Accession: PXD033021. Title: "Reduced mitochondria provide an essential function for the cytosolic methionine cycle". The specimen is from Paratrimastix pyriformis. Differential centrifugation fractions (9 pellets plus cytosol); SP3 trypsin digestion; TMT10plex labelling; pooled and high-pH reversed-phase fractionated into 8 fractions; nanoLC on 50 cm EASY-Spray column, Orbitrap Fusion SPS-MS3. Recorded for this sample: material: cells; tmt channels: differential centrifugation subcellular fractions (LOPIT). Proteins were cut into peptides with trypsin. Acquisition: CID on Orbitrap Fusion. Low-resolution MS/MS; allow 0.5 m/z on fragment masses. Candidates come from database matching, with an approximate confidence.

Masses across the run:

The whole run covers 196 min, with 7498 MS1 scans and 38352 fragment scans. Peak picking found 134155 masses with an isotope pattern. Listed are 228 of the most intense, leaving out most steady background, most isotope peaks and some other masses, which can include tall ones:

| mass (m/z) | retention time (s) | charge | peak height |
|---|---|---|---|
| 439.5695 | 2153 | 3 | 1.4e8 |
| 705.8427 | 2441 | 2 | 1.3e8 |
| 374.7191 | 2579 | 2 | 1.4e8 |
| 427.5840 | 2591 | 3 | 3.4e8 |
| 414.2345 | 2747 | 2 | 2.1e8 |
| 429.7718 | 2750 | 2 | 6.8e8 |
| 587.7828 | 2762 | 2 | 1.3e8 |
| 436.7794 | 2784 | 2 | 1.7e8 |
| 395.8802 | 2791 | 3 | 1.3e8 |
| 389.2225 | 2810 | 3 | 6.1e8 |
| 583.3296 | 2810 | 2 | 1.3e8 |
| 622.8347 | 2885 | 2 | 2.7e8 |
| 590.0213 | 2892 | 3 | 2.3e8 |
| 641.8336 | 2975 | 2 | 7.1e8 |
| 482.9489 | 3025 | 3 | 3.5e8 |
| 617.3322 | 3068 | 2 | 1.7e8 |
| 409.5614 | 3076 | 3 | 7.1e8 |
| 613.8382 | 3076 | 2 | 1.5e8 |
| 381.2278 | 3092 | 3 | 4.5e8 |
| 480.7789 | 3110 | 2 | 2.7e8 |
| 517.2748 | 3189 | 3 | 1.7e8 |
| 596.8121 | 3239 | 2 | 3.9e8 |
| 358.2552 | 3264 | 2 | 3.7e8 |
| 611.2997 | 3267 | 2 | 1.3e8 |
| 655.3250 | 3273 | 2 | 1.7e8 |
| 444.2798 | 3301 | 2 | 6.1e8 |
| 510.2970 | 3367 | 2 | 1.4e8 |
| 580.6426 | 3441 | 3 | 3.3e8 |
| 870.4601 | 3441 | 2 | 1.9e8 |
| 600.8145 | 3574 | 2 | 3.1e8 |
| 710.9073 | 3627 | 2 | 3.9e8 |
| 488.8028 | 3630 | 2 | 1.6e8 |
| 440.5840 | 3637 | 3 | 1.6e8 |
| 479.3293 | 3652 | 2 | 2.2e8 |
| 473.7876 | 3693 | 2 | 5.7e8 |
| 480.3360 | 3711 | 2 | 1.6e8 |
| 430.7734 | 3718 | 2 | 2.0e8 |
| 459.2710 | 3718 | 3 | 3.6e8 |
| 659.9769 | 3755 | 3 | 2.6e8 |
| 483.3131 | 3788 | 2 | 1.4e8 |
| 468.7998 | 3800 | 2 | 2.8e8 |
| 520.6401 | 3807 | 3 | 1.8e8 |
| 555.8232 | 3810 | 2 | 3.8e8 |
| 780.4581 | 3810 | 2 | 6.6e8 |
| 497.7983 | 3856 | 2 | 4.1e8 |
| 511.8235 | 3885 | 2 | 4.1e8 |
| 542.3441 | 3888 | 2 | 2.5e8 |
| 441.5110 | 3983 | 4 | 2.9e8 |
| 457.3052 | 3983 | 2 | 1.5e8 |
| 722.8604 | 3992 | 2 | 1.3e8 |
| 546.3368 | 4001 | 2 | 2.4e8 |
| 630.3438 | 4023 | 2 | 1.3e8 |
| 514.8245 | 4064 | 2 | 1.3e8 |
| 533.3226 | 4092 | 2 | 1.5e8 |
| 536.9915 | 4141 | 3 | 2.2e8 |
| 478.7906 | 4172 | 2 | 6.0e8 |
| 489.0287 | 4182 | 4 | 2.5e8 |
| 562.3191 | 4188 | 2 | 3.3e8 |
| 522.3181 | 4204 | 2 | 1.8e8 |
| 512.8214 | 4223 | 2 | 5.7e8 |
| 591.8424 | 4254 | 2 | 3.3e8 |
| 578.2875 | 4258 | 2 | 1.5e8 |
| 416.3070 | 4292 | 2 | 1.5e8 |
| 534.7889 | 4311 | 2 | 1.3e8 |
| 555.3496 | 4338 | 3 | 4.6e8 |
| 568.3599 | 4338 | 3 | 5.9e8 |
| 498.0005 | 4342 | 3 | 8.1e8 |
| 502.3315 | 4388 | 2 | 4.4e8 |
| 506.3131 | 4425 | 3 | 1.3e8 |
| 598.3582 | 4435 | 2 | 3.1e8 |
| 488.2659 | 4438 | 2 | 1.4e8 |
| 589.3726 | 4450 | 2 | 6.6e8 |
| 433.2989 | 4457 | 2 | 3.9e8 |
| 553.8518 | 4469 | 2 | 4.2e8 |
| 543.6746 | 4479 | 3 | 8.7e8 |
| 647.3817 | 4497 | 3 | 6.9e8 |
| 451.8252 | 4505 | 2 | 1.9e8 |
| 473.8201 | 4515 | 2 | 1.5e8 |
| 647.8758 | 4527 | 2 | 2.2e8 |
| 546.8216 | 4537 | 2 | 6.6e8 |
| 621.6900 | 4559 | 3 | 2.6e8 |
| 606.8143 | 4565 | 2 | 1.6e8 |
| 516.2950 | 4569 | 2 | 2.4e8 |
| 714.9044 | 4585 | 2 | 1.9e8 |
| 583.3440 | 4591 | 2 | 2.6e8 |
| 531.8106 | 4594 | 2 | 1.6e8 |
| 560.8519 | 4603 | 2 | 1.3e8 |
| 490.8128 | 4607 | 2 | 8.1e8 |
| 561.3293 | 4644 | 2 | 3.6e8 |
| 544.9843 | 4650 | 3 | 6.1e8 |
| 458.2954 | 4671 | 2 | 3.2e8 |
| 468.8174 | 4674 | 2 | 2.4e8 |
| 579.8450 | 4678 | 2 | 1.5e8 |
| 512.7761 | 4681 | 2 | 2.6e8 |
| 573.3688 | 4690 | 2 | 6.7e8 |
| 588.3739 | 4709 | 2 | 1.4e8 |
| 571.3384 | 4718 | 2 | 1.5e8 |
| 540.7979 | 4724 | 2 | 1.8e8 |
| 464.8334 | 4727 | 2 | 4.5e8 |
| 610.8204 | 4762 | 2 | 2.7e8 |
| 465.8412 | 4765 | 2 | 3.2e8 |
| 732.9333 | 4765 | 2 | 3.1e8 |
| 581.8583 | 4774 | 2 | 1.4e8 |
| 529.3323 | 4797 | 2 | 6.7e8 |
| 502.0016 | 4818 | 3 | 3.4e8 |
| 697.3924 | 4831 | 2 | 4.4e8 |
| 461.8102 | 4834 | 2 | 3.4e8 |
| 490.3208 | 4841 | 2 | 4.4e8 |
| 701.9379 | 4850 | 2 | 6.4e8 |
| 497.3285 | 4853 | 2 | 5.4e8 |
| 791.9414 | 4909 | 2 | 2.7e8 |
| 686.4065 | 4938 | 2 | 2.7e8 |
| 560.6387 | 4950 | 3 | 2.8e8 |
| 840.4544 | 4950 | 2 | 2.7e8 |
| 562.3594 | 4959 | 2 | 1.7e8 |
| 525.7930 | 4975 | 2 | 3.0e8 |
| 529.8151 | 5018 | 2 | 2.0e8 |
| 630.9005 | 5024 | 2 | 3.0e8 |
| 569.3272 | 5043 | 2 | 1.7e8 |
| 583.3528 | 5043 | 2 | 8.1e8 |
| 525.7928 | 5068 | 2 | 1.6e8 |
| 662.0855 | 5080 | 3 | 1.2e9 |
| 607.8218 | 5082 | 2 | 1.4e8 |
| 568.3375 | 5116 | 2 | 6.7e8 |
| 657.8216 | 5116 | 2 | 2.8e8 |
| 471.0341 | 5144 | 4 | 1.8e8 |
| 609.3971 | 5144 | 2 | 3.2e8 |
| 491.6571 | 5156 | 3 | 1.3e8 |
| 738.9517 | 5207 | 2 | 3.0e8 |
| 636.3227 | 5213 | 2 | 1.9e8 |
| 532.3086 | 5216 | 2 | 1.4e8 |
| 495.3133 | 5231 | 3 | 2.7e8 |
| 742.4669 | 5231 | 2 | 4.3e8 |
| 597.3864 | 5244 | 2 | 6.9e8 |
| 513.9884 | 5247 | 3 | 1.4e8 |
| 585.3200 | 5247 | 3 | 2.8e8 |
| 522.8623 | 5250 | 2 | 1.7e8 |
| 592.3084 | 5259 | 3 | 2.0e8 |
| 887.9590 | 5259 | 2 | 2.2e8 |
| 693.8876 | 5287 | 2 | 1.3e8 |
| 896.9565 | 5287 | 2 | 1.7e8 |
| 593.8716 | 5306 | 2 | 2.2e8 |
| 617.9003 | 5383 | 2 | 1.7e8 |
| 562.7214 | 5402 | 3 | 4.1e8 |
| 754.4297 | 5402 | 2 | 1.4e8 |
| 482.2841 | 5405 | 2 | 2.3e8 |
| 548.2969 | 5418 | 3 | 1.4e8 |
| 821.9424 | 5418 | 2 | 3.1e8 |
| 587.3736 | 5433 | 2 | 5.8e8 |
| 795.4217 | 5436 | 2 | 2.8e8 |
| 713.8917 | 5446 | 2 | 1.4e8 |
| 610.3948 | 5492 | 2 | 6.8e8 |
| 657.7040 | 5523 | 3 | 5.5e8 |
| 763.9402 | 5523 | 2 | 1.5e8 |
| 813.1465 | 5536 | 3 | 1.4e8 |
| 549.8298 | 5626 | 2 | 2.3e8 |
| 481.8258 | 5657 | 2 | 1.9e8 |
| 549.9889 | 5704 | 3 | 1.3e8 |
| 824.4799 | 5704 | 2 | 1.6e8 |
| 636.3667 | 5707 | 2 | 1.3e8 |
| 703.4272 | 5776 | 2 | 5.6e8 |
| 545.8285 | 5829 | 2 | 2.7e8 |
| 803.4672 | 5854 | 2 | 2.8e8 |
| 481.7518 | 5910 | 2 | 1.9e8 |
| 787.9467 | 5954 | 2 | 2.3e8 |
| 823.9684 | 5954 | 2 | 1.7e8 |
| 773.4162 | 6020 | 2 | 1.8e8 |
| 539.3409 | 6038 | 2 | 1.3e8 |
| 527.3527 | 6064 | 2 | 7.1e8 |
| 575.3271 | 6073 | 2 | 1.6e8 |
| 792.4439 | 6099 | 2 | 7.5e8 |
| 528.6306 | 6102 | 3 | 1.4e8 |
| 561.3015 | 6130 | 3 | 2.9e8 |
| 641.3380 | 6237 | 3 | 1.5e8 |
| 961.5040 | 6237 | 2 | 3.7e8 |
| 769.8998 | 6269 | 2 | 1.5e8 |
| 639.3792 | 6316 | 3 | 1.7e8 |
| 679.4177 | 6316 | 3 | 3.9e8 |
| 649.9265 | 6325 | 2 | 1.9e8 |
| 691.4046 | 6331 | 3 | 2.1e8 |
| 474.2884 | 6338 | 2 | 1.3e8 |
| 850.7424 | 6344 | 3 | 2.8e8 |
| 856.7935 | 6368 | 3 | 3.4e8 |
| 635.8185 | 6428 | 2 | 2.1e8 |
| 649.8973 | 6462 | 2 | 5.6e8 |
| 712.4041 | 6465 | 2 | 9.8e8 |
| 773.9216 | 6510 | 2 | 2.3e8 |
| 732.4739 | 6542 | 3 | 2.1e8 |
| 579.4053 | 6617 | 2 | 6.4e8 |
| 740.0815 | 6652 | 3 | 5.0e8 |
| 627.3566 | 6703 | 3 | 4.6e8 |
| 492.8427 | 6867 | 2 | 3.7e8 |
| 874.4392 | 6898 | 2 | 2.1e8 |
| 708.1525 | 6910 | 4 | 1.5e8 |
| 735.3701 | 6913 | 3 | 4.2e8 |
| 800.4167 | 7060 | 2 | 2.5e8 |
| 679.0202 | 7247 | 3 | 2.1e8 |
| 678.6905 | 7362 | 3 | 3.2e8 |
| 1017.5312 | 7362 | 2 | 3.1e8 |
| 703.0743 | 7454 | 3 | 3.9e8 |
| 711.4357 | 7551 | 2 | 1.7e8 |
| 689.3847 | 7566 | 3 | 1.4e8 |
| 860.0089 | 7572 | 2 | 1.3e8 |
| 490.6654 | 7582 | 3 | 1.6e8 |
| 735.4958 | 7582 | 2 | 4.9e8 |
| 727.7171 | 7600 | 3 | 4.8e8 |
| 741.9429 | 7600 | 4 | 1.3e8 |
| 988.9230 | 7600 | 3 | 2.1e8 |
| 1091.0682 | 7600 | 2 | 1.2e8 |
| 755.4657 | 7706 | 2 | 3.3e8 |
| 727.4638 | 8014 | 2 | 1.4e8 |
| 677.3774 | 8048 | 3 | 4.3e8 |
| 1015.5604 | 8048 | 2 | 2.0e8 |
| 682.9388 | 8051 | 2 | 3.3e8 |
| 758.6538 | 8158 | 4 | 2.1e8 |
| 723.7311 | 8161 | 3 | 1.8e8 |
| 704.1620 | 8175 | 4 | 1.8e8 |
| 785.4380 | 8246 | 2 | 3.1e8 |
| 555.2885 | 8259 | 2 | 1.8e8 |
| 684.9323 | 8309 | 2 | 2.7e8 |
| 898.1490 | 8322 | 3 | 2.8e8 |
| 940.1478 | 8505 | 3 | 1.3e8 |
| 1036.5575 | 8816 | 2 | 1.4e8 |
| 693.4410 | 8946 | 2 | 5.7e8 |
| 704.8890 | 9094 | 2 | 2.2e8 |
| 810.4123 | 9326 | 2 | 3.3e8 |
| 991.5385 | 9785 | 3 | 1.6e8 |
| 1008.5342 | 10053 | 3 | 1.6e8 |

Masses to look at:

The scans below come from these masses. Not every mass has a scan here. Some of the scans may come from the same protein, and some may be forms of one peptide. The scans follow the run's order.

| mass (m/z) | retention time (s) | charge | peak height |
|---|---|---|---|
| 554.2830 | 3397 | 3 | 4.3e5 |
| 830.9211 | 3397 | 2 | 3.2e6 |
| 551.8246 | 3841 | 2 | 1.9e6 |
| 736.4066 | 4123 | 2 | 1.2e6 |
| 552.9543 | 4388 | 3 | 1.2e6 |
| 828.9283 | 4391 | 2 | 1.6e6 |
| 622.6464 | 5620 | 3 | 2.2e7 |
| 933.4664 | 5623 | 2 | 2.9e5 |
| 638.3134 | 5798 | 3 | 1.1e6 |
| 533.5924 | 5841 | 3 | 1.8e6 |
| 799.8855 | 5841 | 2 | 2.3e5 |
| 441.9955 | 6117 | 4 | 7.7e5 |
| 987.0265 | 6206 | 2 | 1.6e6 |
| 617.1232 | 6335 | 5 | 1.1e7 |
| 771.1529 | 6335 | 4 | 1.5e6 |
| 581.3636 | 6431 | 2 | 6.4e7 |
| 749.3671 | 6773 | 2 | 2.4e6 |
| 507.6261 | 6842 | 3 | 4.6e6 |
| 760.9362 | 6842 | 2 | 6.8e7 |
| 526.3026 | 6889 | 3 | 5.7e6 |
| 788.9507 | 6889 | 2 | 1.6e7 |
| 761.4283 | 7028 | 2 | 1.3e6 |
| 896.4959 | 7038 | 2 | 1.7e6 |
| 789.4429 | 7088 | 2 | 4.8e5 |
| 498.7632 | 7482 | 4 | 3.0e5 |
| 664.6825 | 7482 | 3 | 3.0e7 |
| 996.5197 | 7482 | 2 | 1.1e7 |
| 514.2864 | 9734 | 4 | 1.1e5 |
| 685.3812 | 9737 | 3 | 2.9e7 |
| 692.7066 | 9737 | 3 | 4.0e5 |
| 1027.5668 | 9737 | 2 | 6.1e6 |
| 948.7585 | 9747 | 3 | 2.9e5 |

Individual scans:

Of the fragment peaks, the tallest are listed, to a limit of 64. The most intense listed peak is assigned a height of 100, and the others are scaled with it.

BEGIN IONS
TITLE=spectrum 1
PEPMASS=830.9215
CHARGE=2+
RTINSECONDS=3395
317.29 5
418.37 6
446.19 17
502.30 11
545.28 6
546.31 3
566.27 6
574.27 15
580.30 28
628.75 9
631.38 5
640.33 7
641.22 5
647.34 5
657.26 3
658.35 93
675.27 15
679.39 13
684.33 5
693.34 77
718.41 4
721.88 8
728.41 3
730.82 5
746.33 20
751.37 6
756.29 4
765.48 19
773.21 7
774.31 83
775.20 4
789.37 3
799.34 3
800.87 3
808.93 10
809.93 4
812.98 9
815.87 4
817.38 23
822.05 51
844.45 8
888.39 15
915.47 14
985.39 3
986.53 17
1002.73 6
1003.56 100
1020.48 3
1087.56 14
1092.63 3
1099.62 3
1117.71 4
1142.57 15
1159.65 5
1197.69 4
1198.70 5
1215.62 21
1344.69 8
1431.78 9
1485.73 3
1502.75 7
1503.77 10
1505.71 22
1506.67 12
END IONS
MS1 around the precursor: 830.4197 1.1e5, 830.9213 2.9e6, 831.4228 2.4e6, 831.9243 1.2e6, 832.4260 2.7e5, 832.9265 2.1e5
Best hit: (+229.16)-SEQTAAADRPEGSL
Estimated confidence: confident, 99%
Competing matches: none close
Source protein: phosphoenolpyruvate carboxykinase (GTP) (PAPYR_1883, A0ABQ8UUK3)
Peaks accounted for: 502.30 y5, 658.35 y6, 844.45 y8, 915.47 y9, 986.53 y10, 1087.56 y11, 1215.62 y12, 1344.69 y13, 317.29 b1, 446.19 b2, 574.27 b3, 675.27 b4, 746.33 b5, 817.38 b6, 888.39 b7, 1003.56 b8, 1159.65 b9, 580.30 b9 2+, 628.75 b10 2+, 693.34 b11 2+, 721.88 b12 2+, 765.48 b13 2+, 640.33 y6-H2O, 1197.69 y12-H2O, 657.26 b4-H2O, 728.41 b5-H2O, 799.34 b6-H2O, 985.39 b8-H2O, 1142.57 b9-NH3, 418.37 a2, 647.34 a4, 718.41 a5, 789.37 a6, 822.05 p-H2O 2+

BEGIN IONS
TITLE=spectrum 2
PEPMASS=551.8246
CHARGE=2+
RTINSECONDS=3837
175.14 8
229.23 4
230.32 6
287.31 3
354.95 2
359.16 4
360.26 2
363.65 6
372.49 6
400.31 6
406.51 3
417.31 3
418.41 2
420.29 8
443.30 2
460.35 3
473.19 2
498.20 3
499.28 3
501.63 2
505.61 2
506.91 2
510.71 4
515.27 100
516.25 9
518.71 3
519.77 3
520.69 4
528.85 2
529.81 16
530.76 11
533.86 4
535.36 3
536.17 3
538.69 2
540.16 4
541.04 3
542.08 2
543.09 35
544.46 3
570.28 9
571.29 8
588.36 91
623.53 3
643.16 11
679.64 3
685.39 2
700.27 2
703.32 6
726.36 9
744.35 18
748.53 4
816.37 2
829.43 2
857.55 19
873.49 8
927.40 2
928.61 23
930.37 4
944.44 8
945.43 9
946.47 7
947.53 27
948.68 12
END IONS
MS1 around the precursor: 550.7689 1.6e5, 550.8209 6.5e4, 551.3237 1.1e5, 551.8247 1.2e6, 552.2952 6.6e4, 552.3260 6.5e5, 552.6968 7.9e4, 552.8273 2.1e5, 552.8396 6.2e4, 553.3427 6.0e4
Best hit: (+229.16)-GLDQTLAR
Estimated confidence: confident, 99%
Competing matches: none close
Source protein: phosphoenolpyruvate carboxykinase (GTP) (PAPYR_1883, A0ABQ8UUK3)
Peaks accounted for: 175.14 y1, 359.16 y3, 460.35 y4, 588.36 y5, 703.32 y6, 287.31 b1, 400.31 b2, 515.27 b3, 744.35 b5, 857.55 b6, 928.61 b7, 229.23 y2-NH3, 443.30 y4-NH3, 570.28 y5-H2O, 685.39 y6-H2O, 726.36 b5-H2O, 543.09 p-H2O 2+, 516.25 b3 isotope

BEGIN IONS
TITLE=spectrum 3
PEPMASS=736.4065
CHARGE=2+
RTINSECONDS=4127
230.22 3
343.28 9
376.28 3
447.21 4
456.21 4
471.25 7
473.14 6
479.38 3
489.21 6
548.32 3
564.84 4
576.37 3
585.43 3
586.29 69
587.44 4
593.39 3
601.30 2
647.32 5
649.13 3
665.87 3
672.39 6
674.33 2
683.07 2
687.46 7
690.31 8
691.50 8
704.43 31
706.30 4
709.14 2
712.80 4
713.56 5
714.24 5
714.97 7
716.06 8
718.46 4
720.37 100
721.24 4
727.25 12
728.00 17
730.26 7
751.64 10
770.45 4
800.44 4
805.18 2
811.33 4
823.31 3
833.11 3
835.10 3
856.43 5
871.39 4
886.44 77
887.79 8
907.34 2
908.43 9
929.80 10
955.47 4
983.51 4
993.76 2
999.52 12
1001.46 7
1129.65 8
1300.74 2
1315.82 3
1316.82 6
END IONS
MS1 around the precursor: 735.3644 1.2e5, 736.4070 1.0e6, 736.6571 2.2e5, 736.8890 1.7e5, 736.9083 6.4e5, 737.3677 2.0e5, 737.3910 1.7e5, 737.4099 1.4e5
Best hit: (+229.16)-LQN(+0.98)TIAQPNSR
Estimated confidence: confident, 99%
Competing matches: none close
Source protein: phosphoenolpyruvate carboxykinase (GTP) (PAPYR_1883, A0ABQ8UUK3)
Peaks accounted for: 376.28 y3, 473.14 y4, 601.30 y5, 672.39 y6, 886.44 y8, 1001.46 y9, 1129.65 y10, 343.28 b1, 471.25 b2, 586.29 b3, 687.46 b4, 800.44 b5, 871.39 b6, 999.52 b7, 456.21 y4-NH3, 983.51 y9-H2O, 727.25 p-H2O 2+, 587.44 b3 isotope

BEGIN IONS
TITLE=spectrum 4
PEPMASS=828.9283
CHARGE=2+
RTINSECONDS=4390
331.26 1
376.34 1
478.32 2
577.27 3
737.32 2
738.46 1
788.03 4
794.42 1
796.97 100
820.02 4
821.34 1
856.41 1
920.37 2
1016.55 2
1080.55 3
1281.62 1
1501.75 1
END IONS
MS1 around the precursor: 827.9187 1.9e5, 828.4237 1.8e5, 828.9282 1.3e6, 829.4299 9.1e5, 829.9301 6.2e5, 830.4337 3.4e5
Best hit: (+229.16)-TFVC(+57.02)GPM(+15.99)NEK(+229.16)
Estimated confidence: fairly confident, 90%
Competing matches: none close
Source protein: phosphoenolpyruvate carboxykinase (GTP) (PAPYR_1883, A0ABQ8UUK3)
Peaks accounted for: 376.34 y1, 1080.55 y7, 331.26 b1, 478.32 b2, 577.27 b3, 737.32 b4, 794.42 b5, 1281.62 b9, 820.02 p-H2O 2+, 738.46 b4 isotope

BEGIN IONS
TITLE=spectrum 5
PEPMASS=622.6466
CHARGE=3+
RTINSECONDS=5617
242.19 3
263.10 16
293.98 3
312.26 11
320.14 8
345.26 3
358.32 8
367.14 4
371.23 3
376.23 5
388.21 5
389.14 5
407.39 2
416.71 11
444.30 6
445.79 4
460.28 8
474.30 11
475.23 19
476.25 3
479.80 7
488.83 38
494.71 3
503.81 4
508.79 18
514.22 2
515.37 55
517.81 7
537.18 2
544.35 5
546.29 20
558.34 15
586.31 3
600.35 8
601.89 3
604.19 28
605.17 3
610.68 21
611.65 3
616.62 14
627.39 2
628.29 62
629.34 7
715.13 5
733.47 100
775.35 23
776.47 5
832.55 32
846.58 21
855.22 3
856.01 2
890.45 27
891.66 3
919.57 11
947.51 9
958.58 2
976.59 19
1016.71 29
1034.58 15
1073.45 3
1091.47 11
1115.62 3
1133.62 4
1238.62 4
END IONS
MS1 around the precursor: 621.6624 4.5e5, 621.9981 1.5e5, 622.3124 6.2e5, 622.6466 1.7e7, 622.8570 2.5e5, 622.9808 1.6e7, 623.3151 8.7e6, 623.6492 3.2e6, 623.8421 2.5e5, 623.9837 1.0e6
Best hit: (+229.16)-DVAIFDGSVEEYHR
Estimated confidence: confident, 99%
Competing matches: none close
Source protein: phosphoenolpyruvate carboxykinase (GTP) (PAPYR_1883, A0ABQ8UUK3)
Peaks accounted for: 312.26 y2, 475.23 y3, 604.19 y4, 733.47 y5, 367.14 y5 2+, 832.55 y6, 416.71 y6 2+, 919.57 y7, 460.28 y7 2+, 976.59 y8, 488.83 y8 2+, 1091.47 y9, 546.29 y9 2+, 1238.62 y10, 345.26 b1, 444.30 b2, 515.37 b3, 628.29 b4, 775.35 b5, 890.45 b6, 947.51 b7, 474.30 b7 2+, 1034.58 b8, 517.81 b8 2+, 1133.62 b9, 846.58 b13 2+, 586.31 y4-H2O, 1073.45 y9-H2O, 508.79 b8-H2O 2+, 1115.62 b9-H2O, 558.34 b9-H2O 2+, 616.62 p-H2O 3+, 476.25 y3 isotope, 605.17 y4 isotope, 629.34 b4 isotope, 776.47 b5 isotope

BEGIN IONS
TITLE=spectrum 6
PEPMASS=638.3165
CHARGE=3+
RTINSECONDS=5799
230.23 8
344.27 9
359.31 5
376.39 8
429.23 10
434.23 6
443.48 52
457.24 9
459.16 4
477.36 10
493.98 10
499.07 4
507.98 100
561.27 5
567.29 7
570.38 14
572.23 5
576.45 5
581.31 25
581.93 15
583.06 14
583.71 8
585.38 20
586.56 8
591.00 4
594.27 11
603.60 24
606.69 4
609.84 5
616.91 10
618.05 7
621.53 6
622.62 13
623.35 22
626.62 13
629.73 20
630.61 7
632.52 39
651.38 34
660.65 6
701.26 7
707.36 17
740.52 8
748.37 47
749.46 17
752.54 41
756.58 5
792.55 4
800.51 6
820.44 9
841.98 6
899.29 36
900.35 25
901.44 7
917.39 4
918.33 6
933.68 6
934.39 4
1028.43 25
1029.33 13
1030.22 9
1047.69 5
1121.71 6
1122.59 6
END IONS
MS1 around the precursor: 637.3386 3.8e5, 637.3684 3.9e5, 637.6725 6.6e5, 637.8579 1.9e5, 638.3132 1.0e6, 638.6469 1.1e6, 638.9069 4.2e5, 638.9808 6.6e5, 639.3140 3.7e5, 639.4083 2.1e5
Best hit: (+229.16)-ELLYHEFTGC(+57.02)MAGR
Estimated confidence: confident, 99%
Competing matches: none close
Source protein: phosphoenolpyruvate carboxykinase (GTP) (PAPYR_1883, A0ABQ8UUK3)
Peaks accounted for: 434.23 y4, 594.27 y5, 651.38 y6, 752.54 y7, 899.29 y8, 1028.43 y9, 359.31 b1, 585.38 b3, 748.37 b4, 507.98 b6 2+, 581.31 b7 2+, 740.52 b10 2+, 567.29 b3-H2O, 443.48 b5 2+ or y11 3+, 632.52 p-H2O 3+, 586.56 b3 isotope, 749.46 b4 isotope, 900.35 y8 isotope, 1029.33 y9 isotope

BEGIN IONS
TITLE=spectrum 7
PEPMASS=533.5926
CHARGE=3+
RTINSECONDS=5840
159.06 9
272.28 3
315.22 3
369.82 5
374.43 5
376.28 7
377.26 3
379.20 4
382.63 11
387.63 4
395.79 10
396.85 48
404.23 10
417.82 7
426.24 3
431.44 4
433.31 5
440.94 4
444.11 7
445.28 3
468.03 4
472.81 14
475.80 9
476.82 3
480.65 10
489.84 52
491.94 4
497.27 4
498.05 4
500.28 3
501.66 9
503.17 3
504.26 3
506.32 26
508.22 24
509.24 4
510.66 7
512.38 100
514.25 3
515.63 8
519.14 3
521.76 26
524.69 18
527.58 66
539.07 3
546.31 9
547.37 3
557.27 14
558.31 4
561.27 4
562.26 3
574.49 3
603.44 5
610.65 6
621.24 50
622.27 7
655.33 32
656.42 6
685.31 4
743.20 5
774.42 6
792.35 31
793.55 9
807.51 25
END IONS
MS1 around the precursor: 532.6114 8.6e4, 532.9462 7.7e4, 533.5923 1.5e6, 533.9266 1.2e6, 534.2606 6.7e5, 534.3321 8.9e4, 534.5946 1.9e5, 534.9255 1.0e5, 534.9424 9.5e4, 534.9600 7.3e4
Best hit: (+229.16)-YFDHWLEM(+15.99)GR
Estimated confidence: confident, 99%
Competing matches: none close
Source protein: phosphoenolpyruvate carboxykinase (GTP) (PAPYR_1883, A0ABQ8UUK3)
Peaks accounted for: 379.20 y3, 508.22 y4, 621.24 y5, 807.51 y6, 404.23 y6 2+, 472.81 y7 2+, 655.33 b3, 792.35 b4, 396.85 b4 2+, 489.84 b5 2+, 546.31 b6 2+, 774.42 b4-H2O, 480.65 b5-H2O 2+, 512.38 a2, 527.58 p-H2O 3+, 159.06 imm(W), 509.24 y4 isotope, 622.27 y5 isotope, 656.42 b3 isotope

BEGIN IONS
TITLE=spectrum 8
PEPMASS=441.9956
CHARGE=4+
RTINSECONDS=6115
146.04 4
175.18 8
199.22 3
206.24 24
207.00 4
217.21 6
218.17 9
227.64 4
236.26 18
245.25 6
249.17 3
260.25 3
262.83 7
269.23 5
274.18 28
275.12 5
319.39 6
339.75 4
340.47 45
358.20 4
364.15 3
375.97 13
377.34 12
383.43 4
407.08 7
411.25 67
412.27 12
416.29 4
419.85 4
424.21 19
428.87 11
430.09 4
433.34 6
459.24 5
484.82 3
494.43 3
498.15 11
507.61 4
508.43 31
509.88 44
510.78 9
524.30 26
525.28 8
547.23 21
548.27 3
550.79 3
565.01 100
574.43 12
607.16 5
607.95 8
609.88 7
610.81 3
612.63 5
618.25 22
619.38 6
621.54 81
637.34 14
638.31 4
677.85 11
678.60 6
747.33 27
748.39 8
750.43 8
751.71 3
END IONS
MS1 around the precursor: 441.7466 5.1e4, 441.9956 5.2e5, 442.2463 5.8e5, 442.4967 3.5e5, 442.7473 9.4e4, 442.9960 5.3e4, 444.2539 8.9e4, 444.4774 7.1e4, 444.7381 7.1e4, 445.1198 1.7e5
Best hit: (+229.16)-WMAEHMLILHVR
Estimated confidence: confident, 99%
Competing matches: none close
Source protein: phosphoenolpyruvate carboxykinase (GTP) (PAPYR_1883, A0ABQ8UUK3)
Peaks accounted for: 175.18 y1, 274.18 y2, 411.25 y3, 206.24 y3 2+, 524.30 y4, 637.34 y5, 750.43 y6, 375.97 y6 2+, 509.88 y8 2+, 340.47 y8 3+, 574.43 y9 2+, 609.88 y10 2+, 416.29 b1, 547.23 b2, 618.25 b3, 747.33 b4, 508.43 b6 2+, 565.01 b7 2+, 621.54 b8 2+, 677.85 b9 2+, 498.15 b10 3+, 412.27 y3 isotope, 525.28 y4 isotope, 548.27 b2 isotope, 638.31 y5 isotope, 748.39 b4 isotope

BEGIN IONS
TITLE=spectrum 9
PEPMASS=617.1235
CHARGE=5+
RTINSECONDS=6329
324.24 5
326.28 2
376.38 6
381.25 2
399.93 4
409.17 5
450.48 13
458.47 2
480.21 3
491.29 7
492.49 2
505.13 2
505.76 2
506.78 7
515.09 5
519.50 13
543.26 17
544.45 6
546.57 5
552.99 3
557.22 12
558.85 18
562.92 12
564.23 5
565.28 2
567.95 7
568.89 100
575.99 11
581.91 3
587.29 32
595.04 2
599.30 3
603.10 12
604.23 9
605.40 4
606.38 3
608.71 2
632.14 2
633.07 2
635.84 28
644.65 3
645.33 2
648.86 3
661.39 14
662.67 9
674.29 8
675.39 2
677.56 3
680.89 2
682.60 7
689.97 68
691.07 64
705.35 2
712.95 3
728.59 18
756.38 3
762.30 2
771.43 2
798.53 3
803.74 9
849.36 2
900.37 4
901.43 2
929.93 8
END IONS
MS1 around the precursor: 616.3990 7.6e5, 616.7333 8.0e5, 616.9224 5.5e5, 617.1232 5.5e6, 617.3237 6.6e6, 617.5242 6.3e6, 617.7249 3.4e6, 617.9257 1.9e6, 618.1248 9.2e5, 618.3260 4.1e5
Best hit: (+229.16)-SPEMPEHLIDWHGVPVETHGLDK(+229.16)
Estimated confidence: confident, 99%
Competing matches: none close
Source protein: phosphoenolpyruvate carboxykinase (GTP) (PAPYR_1883, A0ABQ8UUK3)
Peaks accounted for: 376.38 y1, 491.29 y2, 661.39 y4, 798.53 y5, 662.67 y10 2+, 568.89 y13 3+, 803.74 y19 3+, 543.26 b3, 674.29 b4, 771.43 b5, 900.37 b6, 519.50 b7 2+, 575.99 b8 2+, 689.97 b10 2+, 587.29 b13 3+ or y3-NH3, 492.49 y2 isotope, 544.45 b3 isotope, 675.39 b4 isotope, 901.43 b6 isotope

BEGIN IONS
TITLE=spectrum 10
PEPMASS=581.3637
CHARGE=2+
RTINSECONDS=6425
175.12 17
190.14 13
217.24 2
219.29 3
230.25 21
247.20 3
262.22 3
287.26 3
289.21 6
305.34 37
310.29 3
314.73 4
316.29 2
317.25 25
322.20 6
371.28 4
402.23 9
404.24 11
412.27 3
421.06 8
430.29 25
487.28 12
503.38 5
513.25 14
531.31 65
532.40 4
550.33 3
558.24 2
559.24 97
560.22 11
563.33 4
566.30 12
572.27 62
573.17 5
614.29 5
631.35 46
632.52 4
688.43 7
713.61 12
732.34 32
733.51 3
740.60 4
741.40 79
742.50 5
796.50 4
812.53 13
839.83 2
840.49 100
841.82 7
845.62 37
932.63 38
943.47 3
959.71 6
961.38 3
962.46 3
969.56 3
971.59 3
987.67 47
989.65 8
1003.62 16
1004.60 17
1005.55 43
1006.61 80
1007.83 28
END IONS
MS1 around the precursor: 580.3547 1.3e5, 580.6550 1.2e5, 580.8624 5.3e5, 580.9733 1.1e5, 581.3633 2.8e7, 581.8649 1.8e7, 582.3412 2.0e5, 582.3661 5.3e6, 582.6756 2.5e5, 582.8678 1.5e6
Best hit: (+229.16)-SLTPLVFR
Estimated confidence: confident, 99%
Competing matches: none close
Source protein: phosphoenolpyruvate carboxykinase (GTP) (PAPYR_1883, A0ABQ8UUK3)
Peaks accounted for: 175.12 y1, 322.20 y2, 631.35 y5, 316.29 y5 2+, 732.34 y6, 845.62 y7, 317.25 b1, 430.29 b2, 531.31 b3, 741.40 b5, 840.49 b6, 987.67 b7, 404.24 y3-NH3, 614.29 y5-NH3, 412.27 b2-H2O, 513.25 b3-H2O, 969.56 b7-H2O, 289.21 a1, 402.23 a2, 503.38 a3, 812.53 a6, 572.27 p-H2O 2+, 532.40 b3 isotope, 632.52 y5 isotope, 733.51 y6 isotope, 742.50 b5 isotope

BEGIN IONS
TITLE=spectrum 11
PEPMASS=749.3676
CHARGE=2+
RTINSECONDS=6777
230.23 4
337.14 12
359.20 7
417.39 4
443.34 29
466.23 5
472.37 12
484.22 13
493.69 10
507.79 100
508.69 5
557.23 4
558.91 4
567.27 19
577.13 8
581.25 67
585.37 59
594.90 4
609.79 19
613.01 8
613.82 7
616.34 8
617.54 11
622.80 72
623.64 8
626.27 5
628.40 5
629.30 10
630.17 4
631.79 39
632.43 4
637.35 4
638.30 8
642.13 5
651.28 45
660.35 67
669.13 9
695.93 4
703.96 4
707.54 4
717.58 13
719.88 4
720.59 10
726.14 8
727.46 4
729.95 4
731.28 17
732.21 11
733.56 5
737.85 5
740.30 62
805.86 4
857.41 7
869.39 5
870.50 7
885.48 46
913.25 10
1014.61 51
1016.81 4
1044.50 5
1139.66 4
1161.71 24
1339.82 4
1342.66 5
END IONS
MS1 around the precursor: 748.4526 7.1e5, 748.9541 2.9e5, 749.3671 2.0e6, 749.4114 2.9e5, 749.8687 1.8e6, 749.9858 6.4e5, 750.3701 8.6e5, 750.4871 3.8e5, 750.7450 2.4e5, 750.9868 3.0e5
Against scan 6, this peptide measures about 415.21 Da lighter. Recurring here: scan 6's b1, b3, b6 2+ and b7 2+. Moved by the same mass: that scan's y7 to 337.14 (y3 here), y8 to 484.22 (y4 here).
Best hit: (+229.16)-ELLYHEFTGC(+57.02)
Estimated confidence: confident, 99%
Competing matches: none close
Source protein: phosphoenolpyruvate carboxykinase (GTP) (PAPYR_1883, A0ABQ8UUK3)
Peaks accounted for: 337.14 y3, 484.22 y4, 913.25 y7, 1139.66 y9, 359.20 b1, 472.37 b2, 585.37 b3, 885.48 b5, 443.34 b5 2+, 1014.61 b6, 507.79 b6 2+, 1161.71 b7, 581.25 b7 2+, 631.79 b8 2+, 660.35 b9 2+, 466.23 y4-H2O, 567.27 b3-H2O, 720.59 a4, 740.30 p-H2O 2+

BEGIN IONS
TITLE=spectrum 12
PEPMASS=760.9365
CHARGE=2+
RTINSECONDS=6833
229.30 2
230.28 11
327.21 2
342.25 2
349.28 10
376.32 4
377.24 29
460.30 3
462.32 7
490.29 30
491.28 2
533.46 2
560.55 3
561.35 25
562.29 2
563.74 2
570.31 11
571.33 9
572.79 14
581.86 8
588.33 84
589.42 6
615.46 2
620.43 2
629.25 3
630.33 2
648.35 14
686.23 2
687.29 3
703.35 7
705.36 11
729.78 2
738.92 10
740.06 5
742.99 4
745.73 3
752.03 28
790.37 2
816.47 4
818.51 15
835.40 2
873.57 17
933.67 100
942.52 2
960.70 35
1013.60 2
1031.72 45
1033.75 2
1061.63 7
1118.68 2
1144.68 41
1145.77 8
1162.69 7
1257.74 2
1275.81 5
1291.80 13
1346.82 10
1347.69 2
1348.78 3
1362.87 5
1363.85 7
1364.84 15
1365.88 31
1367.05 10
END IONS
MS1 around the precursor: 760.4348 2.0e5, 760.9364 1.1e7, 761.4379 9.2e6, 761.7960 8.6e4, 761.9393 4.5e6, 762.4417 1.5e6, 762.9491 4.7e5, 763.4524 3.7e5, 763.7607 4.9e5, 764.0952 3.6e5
Relative to scan 2, the neutral mass is about 418.22 Da heavier. Recurring here: that scan's y4, y5 and y6. Shifted by that mass: that scan's b1 to 705.36 (b5 here), b2 to 818.51 (b6 here), b3 to 933.67 (b7 here), b5 to 1162.69 (b9 here), b6 to 1275.81 (b10 here).
Best hit: (+229.16)-FLASGLDQTLAR
Estimated confidence: confident, 99%
Competing matches: none close
Source protein: phosphoenolpyruvate carboxykinase (GTP) (PAPYR_1883, A0ABQ8UUK3)
Peaks accounted for: 460.30 y4, 588.33 y5, 703.35 y6, 816.47 y7, 873.57 y8, 960.70 y9, 1031.72 y10, 1144.68 y11, 572.79 y11 2+, 377.24 b1, 490.29 b2, 561.35 b3, 648.35 b4, 705.36 b5, 818.51 b6, 933.67 b7, 1061.63 b8, 1162.69 b9, 1275.81 b10, 1346.82 b11, 570.31 y5-H2O, 942.52 y9-H2O, 1013.60 y10-H2O, 687.29 b5-H2O, 1257.74 b10-H2O, 349.28 a1, 462.32 a2, 533.46 a3, 620.43 a4, 752.03 p-H2O 2+, 491.28 b2 isotope, 562.29 b3 isotope, 589.42 y5 isotope, 1145.77 y11 isotope, 1347.69 b11 isotope

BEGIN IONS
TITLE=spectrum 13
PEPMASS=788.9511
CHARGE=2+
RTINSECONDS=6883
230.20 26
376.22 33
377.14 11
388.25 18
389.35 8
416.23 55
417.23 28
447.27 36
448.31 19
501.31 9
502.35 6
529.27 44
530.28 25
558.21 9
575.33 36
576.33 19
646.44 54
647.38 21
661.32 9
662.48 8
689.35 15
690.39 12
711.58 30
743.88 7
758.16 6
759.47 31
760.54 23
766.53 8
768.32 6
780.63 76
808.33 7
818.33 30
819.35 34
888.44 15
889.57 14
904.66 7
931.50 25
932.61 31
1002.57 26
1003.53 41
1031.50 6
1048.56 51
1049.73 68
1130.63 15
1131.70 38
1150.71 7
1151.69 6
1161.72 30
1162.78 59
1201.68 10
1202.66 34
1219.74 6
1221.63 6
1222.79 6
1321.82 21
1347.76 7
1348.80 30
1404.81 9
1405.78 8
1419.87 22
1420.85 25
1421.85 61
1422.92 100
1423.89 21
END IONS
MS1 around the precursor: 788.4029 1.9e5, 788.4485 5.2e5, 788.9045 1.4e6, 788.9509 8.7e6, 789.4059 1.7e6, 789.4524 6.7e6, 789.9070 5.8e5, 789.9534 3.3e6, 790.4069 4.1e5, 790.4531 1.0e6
Best hit: (+229.16)-WIC(+57.02)ELAQAK(+229.16)
Estimated confidence: confident, 99%
Competing matches: none close
Source protein: phosphoenolpyruvate carboxykinase (GTP) (PAPYR_1883, A0ABQ8UUK3)
Peaks accounted for: 376.22 y1, 447.27 y2, 575.33 y3, 646.44 y4, 759.47 y5, 888.44 y6, 1048.56 y7, 1161.72 y8, 416.23 b1, 529.27 b2, 689.35 b3, 818.33 b4, 931.50 b5, 1002.57 b6, 1130.63 b7, 1201.68 b8, 1031.50 y7-NH3, 388.25 a1, 501.31 a2, 661.32 a3, 377.14 y1 isotope, 647.38 y4 isotope

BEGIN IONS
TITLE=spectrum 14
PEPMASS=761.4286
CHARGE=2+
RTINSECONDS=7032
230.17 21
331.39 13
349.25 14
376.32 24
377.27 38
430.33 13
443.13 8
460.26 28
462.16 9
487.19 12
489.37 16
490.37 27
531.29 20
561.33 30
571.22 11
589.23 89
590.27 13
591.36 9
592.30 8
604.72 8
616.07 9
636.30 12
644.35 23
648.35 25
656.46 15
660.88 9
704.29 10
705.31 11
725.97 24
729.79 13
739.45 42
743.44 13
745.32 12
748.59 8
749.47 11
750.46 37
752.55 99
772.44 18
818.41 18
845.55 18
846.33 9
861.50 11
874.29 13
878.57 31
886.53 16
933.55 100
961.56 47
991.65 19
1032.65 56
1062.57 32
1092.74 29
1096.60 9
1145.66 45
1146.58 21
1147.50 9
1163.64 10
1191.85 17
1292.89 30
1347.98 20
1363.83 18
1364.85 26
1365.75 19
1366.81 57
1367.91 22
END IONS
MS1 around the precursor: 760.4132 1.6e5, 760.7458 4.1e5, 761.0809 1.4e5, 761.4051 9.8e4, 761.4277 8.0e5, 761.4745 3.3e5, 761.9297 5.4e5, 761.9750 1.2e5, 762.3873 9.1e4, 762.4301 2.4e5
Compared with scan 12, this peptide measures about 0.98 Da heavier. Recurring here: scan 12's b1, b2, b3, b4, b5, b6, b7 and y4.
Best hit: (+229.16)-FLASGLDQ(+0.98)TLAR
Estimated confidence: confident, 99%
Competing matches: none close
Source protein: phosphoenolpyruvate carboxykinase (GTP) (PAPYR_1883, A0ABQ8UUK3)
Peaks accounted for: 460.26 y4, 589.23 y5, 704.29 y6, 961.56 y9, 1032.65 y10, 1145.66 y11, 377.27 b1, 490.37 b2, 561.33 b3, 648.35 b4, 705.31 b5, 818.41 b6, 933.55 b7, 1062.57 b8, 1163.64 b9, 349.25 a1, 752.55 p-H2O 2+, 590.27 y5 isotope

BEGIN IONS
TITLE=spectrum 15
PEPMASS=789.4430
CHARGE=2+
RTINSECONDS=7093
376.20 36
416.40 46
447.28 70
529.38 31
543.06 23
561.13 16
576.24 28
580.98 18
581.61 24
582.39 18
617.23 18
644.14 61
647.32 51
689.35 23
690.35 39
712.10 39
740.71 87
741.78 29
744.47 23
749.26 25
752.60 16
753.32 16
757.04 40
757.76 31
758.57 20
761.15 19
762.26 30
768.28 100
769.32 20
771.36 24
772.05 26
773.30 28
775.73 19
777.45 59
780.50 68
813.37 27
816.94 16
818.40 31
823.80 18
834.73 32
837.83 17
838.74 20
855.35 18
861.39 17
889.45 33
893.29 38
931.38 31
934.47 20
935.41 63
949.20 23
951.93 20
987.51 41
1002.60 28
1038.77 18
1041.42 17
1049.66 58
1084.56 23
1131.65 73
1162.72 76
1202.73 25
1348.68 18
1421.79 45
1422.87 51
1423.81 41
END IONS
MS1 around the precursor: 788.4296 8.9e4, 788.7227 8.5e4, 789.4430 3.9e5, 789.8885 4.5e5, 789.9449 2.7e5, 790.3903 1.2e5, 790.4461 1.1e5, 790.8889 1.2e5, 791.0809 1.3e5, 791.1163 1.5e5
Compared with scan 13, the neutral mass is about 0.98 Da heavier. Recurring here: scan 13's b1, b2, b3, b4, b5, b6, y1 and y2.
Best hit: (+229.16)-WIC(+57.02)ELAQ(+0.98)AK(+229.16)
Estimated confidence: confident, 99%
Competing matches: none close
Source protein: phosphoenolpyruvate carboxykinase (GTP) (PAPYR_1883, A0ABQ8UUK3)
Peaks accounted for: 376.20 y1, 447.28 y2, 576.24 y3, 647.32 y4, 889.45 y6, 1049.66 y7, 1162.72 y8, 416.40 b1, 529.38 b2, 689.35 b3, 818.40 b4, 931.38 b5, 1002.60 b6, 1131.65 b7, 1202.73 b8, 780.50 p-H2O 2+

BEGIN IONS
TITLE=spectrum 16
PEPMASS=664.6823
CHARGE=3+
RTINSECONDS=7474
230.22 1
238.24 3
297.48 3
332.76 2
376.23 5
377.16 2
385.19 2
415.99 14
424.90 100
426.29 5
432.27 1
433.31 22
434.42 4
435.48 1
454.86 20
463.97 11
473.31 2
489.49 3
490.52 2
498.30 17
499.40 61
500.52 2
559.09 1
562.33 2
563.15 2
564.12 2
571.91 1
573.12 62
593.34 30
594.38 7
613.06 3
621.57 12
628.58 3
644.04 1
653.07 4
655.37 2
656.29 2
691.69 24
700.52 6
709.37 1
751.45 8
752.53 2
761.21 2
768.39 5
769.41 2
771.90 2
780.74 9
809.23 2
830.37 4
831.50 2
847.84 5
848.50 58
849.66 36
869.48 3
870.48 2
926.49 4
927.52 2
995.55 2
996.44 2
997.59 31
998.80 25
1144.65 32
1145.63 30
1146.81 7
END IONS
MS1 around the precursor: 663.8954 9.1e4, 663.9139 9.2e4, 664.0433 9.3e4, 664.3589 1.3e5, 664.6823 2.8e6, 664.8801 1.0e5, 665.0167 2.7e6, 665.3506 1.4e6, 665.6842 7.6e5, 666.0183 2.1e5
Best hit: (+229.16)-DYFLTGAFPSAC(+57.02)GK(+229.16)
Estimated confidence: confident, 99%
Competing matches: none close
Source protein: phosphoenolpyruvate carboxykinase (GTP) (PAPYR_1883, A0ABQ8UUK3)
Peaks accounted for: 433.31 y2, 593.34 y3, 751.45 y5, 848.50 y6, 424.90 y6 2+, 995.55 y7, 498.30 y7 2+, 655.37 b3, 768.39 b4, 869.48 b5, 926.49 b6, 463.97 b6 2+, 997.59 b7, 499.40 b7 2+, 1144.65 b8, 573.12 b8 2+, 621.57 b9 2+, 700.52 b11 2+, 780.74 b12 2+, 830.37 y6-H2O, 691.69 b11-H2O 2+, 434.42 y2 isotope, 594.38 y3 isotope, 752.53 y5 isotope, 769.41 b4 isotope, 831.50 y6-H2O isotope, 849.66 y6 isotope, 870.48 b5 isotope, 927.52 b6 isotope, 996.44 y7 isotope

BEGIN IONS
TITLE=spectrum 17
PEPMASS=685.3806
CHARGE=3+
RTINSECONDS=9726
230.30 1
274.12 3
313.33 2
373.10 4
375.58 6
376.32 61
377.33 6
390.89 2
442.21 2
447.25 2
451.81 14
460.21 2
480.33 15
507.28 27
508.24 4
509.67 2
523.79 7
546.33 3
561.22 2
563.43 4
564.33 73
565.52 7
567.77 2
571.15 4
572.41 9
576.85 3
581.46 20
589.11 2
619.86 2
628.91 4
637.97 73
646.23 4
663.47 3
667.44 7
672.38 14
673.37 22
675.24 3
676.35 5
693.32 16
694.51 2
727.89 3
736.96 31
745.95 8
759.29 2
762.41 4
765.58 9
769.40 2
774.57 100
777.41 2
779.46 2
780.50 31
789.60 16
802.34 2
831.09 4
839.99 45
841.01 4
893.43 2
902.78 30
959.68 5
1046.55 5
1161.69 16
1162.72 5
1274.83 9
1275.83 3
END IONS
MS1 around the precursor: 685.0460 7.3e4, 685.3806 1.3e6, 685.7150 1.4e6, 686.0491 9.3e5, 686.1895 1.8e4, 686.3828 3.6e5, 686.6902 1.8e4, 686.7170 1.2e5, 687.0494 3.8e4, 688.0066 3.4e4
Best hit: (+229.16)-AFLDLLGSDLSEGMK(+229.16)
Estimated confidence: confident, 99%
Competing matches: none close
Source protein: phosphoenolpyruvate carboxykinase (GTP) (PAPYR_1883, A0ABQ8UUK3)
Peaks accounted for: 376.32 y1, 507.28 y2, 564.33 y3, 693.32 y4, 780.50 y5, 893.43 y6, 447.25 y6 2+, 576.85 y9 2+, 561.22 b3, 789.60 b5, 902.78 b6, 451.81 b6 2+, 959.68 b7, 480.33 b7 2+, 1046.55 b8, 523.79 b8 2+, 1161.69 b9, 581.46 b9 2+, 1274.83 b10, 637.97 b10 2+, 745.95 b12 2+, 774.57 b13 2+, 839.99 b14 2+, 546.33 y3-H2O, 762.41 y5-H2O, 572.41 b9-H2O 2+, 628.91 b10-H2O 2+, 672.38 b11-H2O 2+, 736.96 b12-H2O 2+, 765.58 b13-H2O 2+, 831.09 b14-H2O 2+, 377.33 y1 isotope, 508.24 y2 isotope, 565.52 y3 isotope, 694.51 y4 isotope, 1162.72 b9 isotope, 1275.83 b10 isotope

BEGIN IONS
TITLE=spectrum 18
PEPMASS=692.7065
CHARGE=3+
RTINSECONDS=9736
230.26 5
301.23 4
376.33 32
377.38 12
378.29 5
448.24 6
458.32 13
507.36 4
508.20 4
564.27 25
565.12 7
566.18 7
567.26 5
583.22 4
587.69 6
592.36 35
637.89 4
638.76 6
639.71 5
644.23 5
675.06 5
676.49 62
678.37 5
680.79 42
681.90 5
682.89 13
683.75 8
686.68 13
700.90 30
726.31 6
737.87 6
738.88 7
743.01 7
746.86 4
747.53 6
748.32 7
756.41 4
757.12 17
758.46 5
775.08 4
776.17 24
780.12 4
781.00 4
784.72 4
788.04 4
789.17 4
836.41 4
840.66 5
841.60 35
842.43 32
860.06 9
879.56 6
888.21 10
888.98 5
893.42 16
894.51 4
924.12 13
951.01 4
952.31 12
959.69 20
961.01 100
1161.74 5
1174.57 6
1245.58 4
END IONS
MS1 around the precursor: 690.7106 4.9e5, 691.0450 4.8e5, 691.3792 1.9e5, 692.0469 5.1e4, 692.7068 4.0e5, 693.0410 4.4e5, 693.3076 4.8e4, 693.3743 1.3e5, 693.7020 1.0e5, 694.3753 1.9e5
Against scan 17, this peptide measures about 21.98 Da heavier. Shared peaks include scan 17's b7, y1, y2, y3 and y6. Shifted by that mass, divided by the ion's charge: scan 17's b9 2+ to 592.36, b12 2+ to 757.12.
Best hit: (+229.16)-AFLDLLGSDLSEGMK(+229.16), carrying a sodium ion in place of a proton (+21.982 Da) at an undetermined site
Estimated confidence: fairly confident, 90%
Competing matches: none close
Source protein: phosphoenolpyruvate carboxykinase (GTP) (PAPYR_1883, A0ABQ8UUK3)
Peaks accounted for: 376.33 y1, 507.36 y2, 564.27 y3, 893.42 y6, 1174.57 y9, 700.90 y11 2+, 758.46 y12 2+, 888.21 y14 2+, 301.23 b1, 448.24 b2, 676.49 b4, 959.69 b7, 592.36 b9 2+, 757.12 b12 2+, 686.68 p-H2O 3+, 565.12 y3 isotope, 894.51 y6 isotope

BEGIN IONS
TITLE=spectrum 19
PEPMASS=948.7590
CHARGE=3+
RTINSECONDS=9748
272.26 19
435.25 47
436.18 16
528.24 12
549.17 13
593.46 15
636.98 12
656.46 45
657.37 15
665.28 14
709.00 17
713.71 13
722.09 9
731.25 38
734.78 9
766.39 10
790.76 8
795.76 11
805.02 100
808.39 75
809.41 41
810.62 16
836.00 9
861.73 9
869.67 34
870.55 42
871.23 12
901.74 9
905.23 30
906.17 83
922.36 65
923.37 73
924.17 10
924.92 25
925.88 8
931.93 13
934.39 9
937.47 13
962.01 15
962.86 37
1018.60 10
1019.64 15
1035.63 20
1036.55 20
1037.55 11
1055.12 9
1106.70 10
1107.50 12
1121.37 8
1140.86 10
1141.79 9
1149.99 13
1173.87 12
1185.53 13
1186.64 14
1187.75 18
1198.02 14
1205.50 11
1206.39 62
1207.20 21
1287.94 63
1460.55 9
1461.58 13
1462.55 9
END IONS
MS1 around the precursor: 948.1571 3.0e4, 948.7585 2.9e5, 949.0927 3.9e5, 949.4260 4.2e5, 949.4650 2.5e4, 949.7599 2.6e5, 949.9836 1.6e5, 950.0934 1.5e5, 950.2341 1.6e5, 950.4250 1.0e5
Best hit: (+229.16)-IC(+57.02)DM(+15.99)C(+57.02)EMSGMFMALNPYLYPR
Estimated confidence: leaning, 65%
Competing matches: (+229.16)-IC(+57.02)DMC(+57.02)EM(+15.99)SGMFMALNPYLYPR (doubtful, 25%)
The fragments leave the site open.
Source protein: phosphoenolpyruvate carboxykinase (GTP) (PAPYR_1883, A0ABQ8UUK3)
Peaks accounted for under the best match: 272.26 y2, 435.25 y3, 808.39 y6, 922.36 y7, 1035.63 y8, 1106.70 y9, 1185.53 b7, 1460.55 b10, 731.25 b10 2+, 869.67 b12 2+, 905.23 b13 2+, 962.01 b14 2+, 1205.50 b18 2+, 436.18 y3 isotope, 809.41 y6 isotope

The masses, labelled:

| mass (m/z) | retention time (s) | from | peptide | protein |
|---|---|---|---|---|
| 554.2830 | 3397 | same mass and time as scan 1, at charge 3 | (+229.16)-SEQTAAADRPEGSL | phosphoenolpyruvate carboxykinase (GTP) (A0ABQ8UUK3) |
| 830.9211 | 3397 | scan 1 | (+229.16)-SEQTAAADRPEGSL | phosphoenolpyruvate carboxykinase (GTP) (A0ABQ8UUK3) |
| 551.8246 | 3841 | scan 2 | (+229.16)-GLDQTLAR | phosphoenolpyruvate carboxykinase (GTP) (A0ABQ8UUK3) |
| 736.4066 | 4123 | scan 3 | (+229.16)-LQN(+0.98)TIAQPNSR | phosphoenolpyruvate carboxykinase (GTP) (A0ABQ8UUK3) |
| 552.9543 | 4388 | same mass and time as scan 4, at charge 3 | (+229.16)-TFVC(+57.02)GPM(+15.99)NEK(+229.16) | phosphoenolpyruvate carboxykinase (GTP) (A0ABQ8UUK3) |
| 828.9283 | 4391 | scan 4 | (+229.16)-TFVC(+57.02)GPM(+15.99)NEK(+229.16) | phosphoenolpyruvate carboxykinase (GTP) (A0ABQ8UUK3) |
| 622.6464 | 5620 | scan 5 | (+229.16)-DVAIFDGSVEEYHR | phosphoenolpyruvate carboxykinase (GTP) (A0ABQ8UUK3) |
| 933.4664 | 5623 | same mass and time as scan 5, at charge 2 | (+229.16)-DVAIFDGSVEEYHR | phosphoenolpyruvate carboxykinase (GTP) (A0ABQ8UUK3) |
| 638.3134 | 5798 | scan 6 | (+229.16)-ELLYHEFTGC(+57.02)MAGR | phosphoenolpyruvate carboxykinase (GTP) (A0ABQ8UUK3) |
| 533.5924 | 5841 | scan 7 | (+229.16)-YFDHWLEM(+15.99)GR | phosphoenolpyruvate carboxykinase (GTP) (A0ABQ8UUK3) |
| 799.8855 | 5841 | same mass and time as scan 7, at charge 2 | (+229.16)-YFDHWLEM(+15.99)GR | phosphoenolpyruvate carboxykinase (GTP) (A0ABQ8UUK3) |
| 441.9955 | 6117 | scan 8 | (+229.16)-WMAEHMLILHVR | phosphoenolpyruvate carboxykinase (GTP) (A0ABQ8UUK3) |
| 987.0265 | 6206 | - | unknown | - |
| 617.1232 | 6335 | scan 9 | (+229.16)-SPEMPEHLIDWHGVPVETHGLDK(+229.16) | phosphoenolpyruvate carboxykinase (GTP) (A0ABQ8UUK3) |
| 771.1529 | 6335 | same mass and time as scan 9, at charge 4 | (+229.16)-SPEMPEHLIDWHGVPVETHGLDK(+229.16) | phosphoenolpyruvate carboxykinase (GTP) (A0ABQ8UUK3) |
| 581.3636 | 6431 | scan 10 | (+229.16)-SLTPLVFR | phosphoenolpyruvate carboxykinase (GTP) (A0ABQ8UUK3) |
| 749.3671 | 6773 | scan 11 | (+229.16)-ELLYHEFTGC(+57.02) | phosphoenolpyruvate carboxykinase (GTP) (A0ABQ8UUK3) |
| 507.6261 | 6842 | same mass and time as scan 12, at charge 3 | (+229.16)-FLASGLDQTLAR | phosphoenolpyruvate carboxykinase (GTP) (A0ABQ8UUK3) |
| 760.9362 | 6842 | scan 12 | (+229.16)-FLASGLDQTLAR | phosphoenolpyruvate carboxykinase (GTP) (A0ABQ8UUK3) |
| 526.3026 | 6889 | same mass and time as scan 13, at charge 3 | (+229.16)-WIC(+57.02)ELAQAK(+229.16) | phosphoenolpyruvate carboxykinase (GTP) (A0ABQ8UUK3) |
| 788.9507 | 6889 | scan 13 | (+229.16)-WIC(+57.02)ELAQAK(+229.16) | phosphoenolpyruvate carboxykinase (GTP) (A0ABQ8UUK3) |
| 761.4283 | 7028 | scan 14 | (+229.16)-FLASGLDQ(+0.98)TLAR | phosphoenolpyruvate carboxykinase (GTP) (A0ABQ8UUK3) |
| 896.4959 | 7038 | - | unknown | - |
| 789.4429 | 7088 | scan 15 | (+229.16)-WIC(+57.02)ELAQ(+0.98)AK(+229.16) | phosphoenolpyruvate carboxykinase (GTP) (A0ABQ8UUK3) |
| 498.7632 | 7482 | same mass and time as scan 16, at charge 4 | (+229.16)-DYFLTGAFPSAC(+57.02)GK(+229.16) | phosphoenolpyruvate carboxykinase (GTP) (A0ABQ8UUK3) |
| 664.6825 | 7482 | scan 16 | (+229.16)-DYFLTGAFPSAC(+57.02)GK(+229.16) | phosphoenolpyruvate carboxykinase (GTP) (A0ABQ8UUK3) |
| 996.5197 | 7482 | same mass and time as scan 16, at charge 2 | (+229.16)-DYFLTGAFPSAC(+57.02)GK(+229.16) | phosphoenolpyruvate carboxykinase (GTP) (A0ABQ8UUK3) |
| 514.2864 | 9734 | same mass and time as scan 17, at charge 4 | (+229.16)-AFLDLLGSDLSEGMK(+229.16) | phosphoenolpyruvate carboxykinase (GTP) (A0ABQ8UUK3) |
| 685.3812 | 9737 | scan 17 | (+229.16)-AFLDLLGSDLSEGMK(+229.16) | phosphoenolpyruvate carboxykinase (GTP) (A0ABQ8UUK3) |
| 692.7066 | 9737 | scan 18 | (+229.16)-AFLDLLGSDLSEGMK(+229.16) with a sodium ion in place of a proton (+21.982 Da) (unlocalised) | phosphoenolpyruvate carboxykinase (GTP) (A0ABQ8UUK3) |
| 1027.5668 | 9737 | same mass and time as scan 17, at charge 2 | (+229.16)-AFLDLLGSDLSEGMK(+229.16) | phosphoenolpyruvate carboxykinase (GTP) (A0ABQ8UUK3) |
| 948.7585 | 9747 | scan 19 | (+229.16)-IC(+57.02)DM(+15.99)C(+57.02)EMSGMFMALNPYLYPR (site uncertain) | phosphoenolpyruvate carboxykinase (GTP) (A0ABQ8UUK3) |

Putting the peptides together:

- Scans 1, 2, 3, 4, 5, 6, 7, 8, 9, 10, 11, 12, 13, 14, 15, 16, 17, 18 and 19: 16 peptides of phosphoenolpyruvate carboxykinase (GTP) (PAPYR_1883, A0ABQ8UUK3). These scans cover residues 63-97, 115-124, 164-177, 314-325, 335-348, 436-458, 464-474, 508-515, 531-544, 562-571, 609-617, 684-698 and 708-719 of its 732 residues.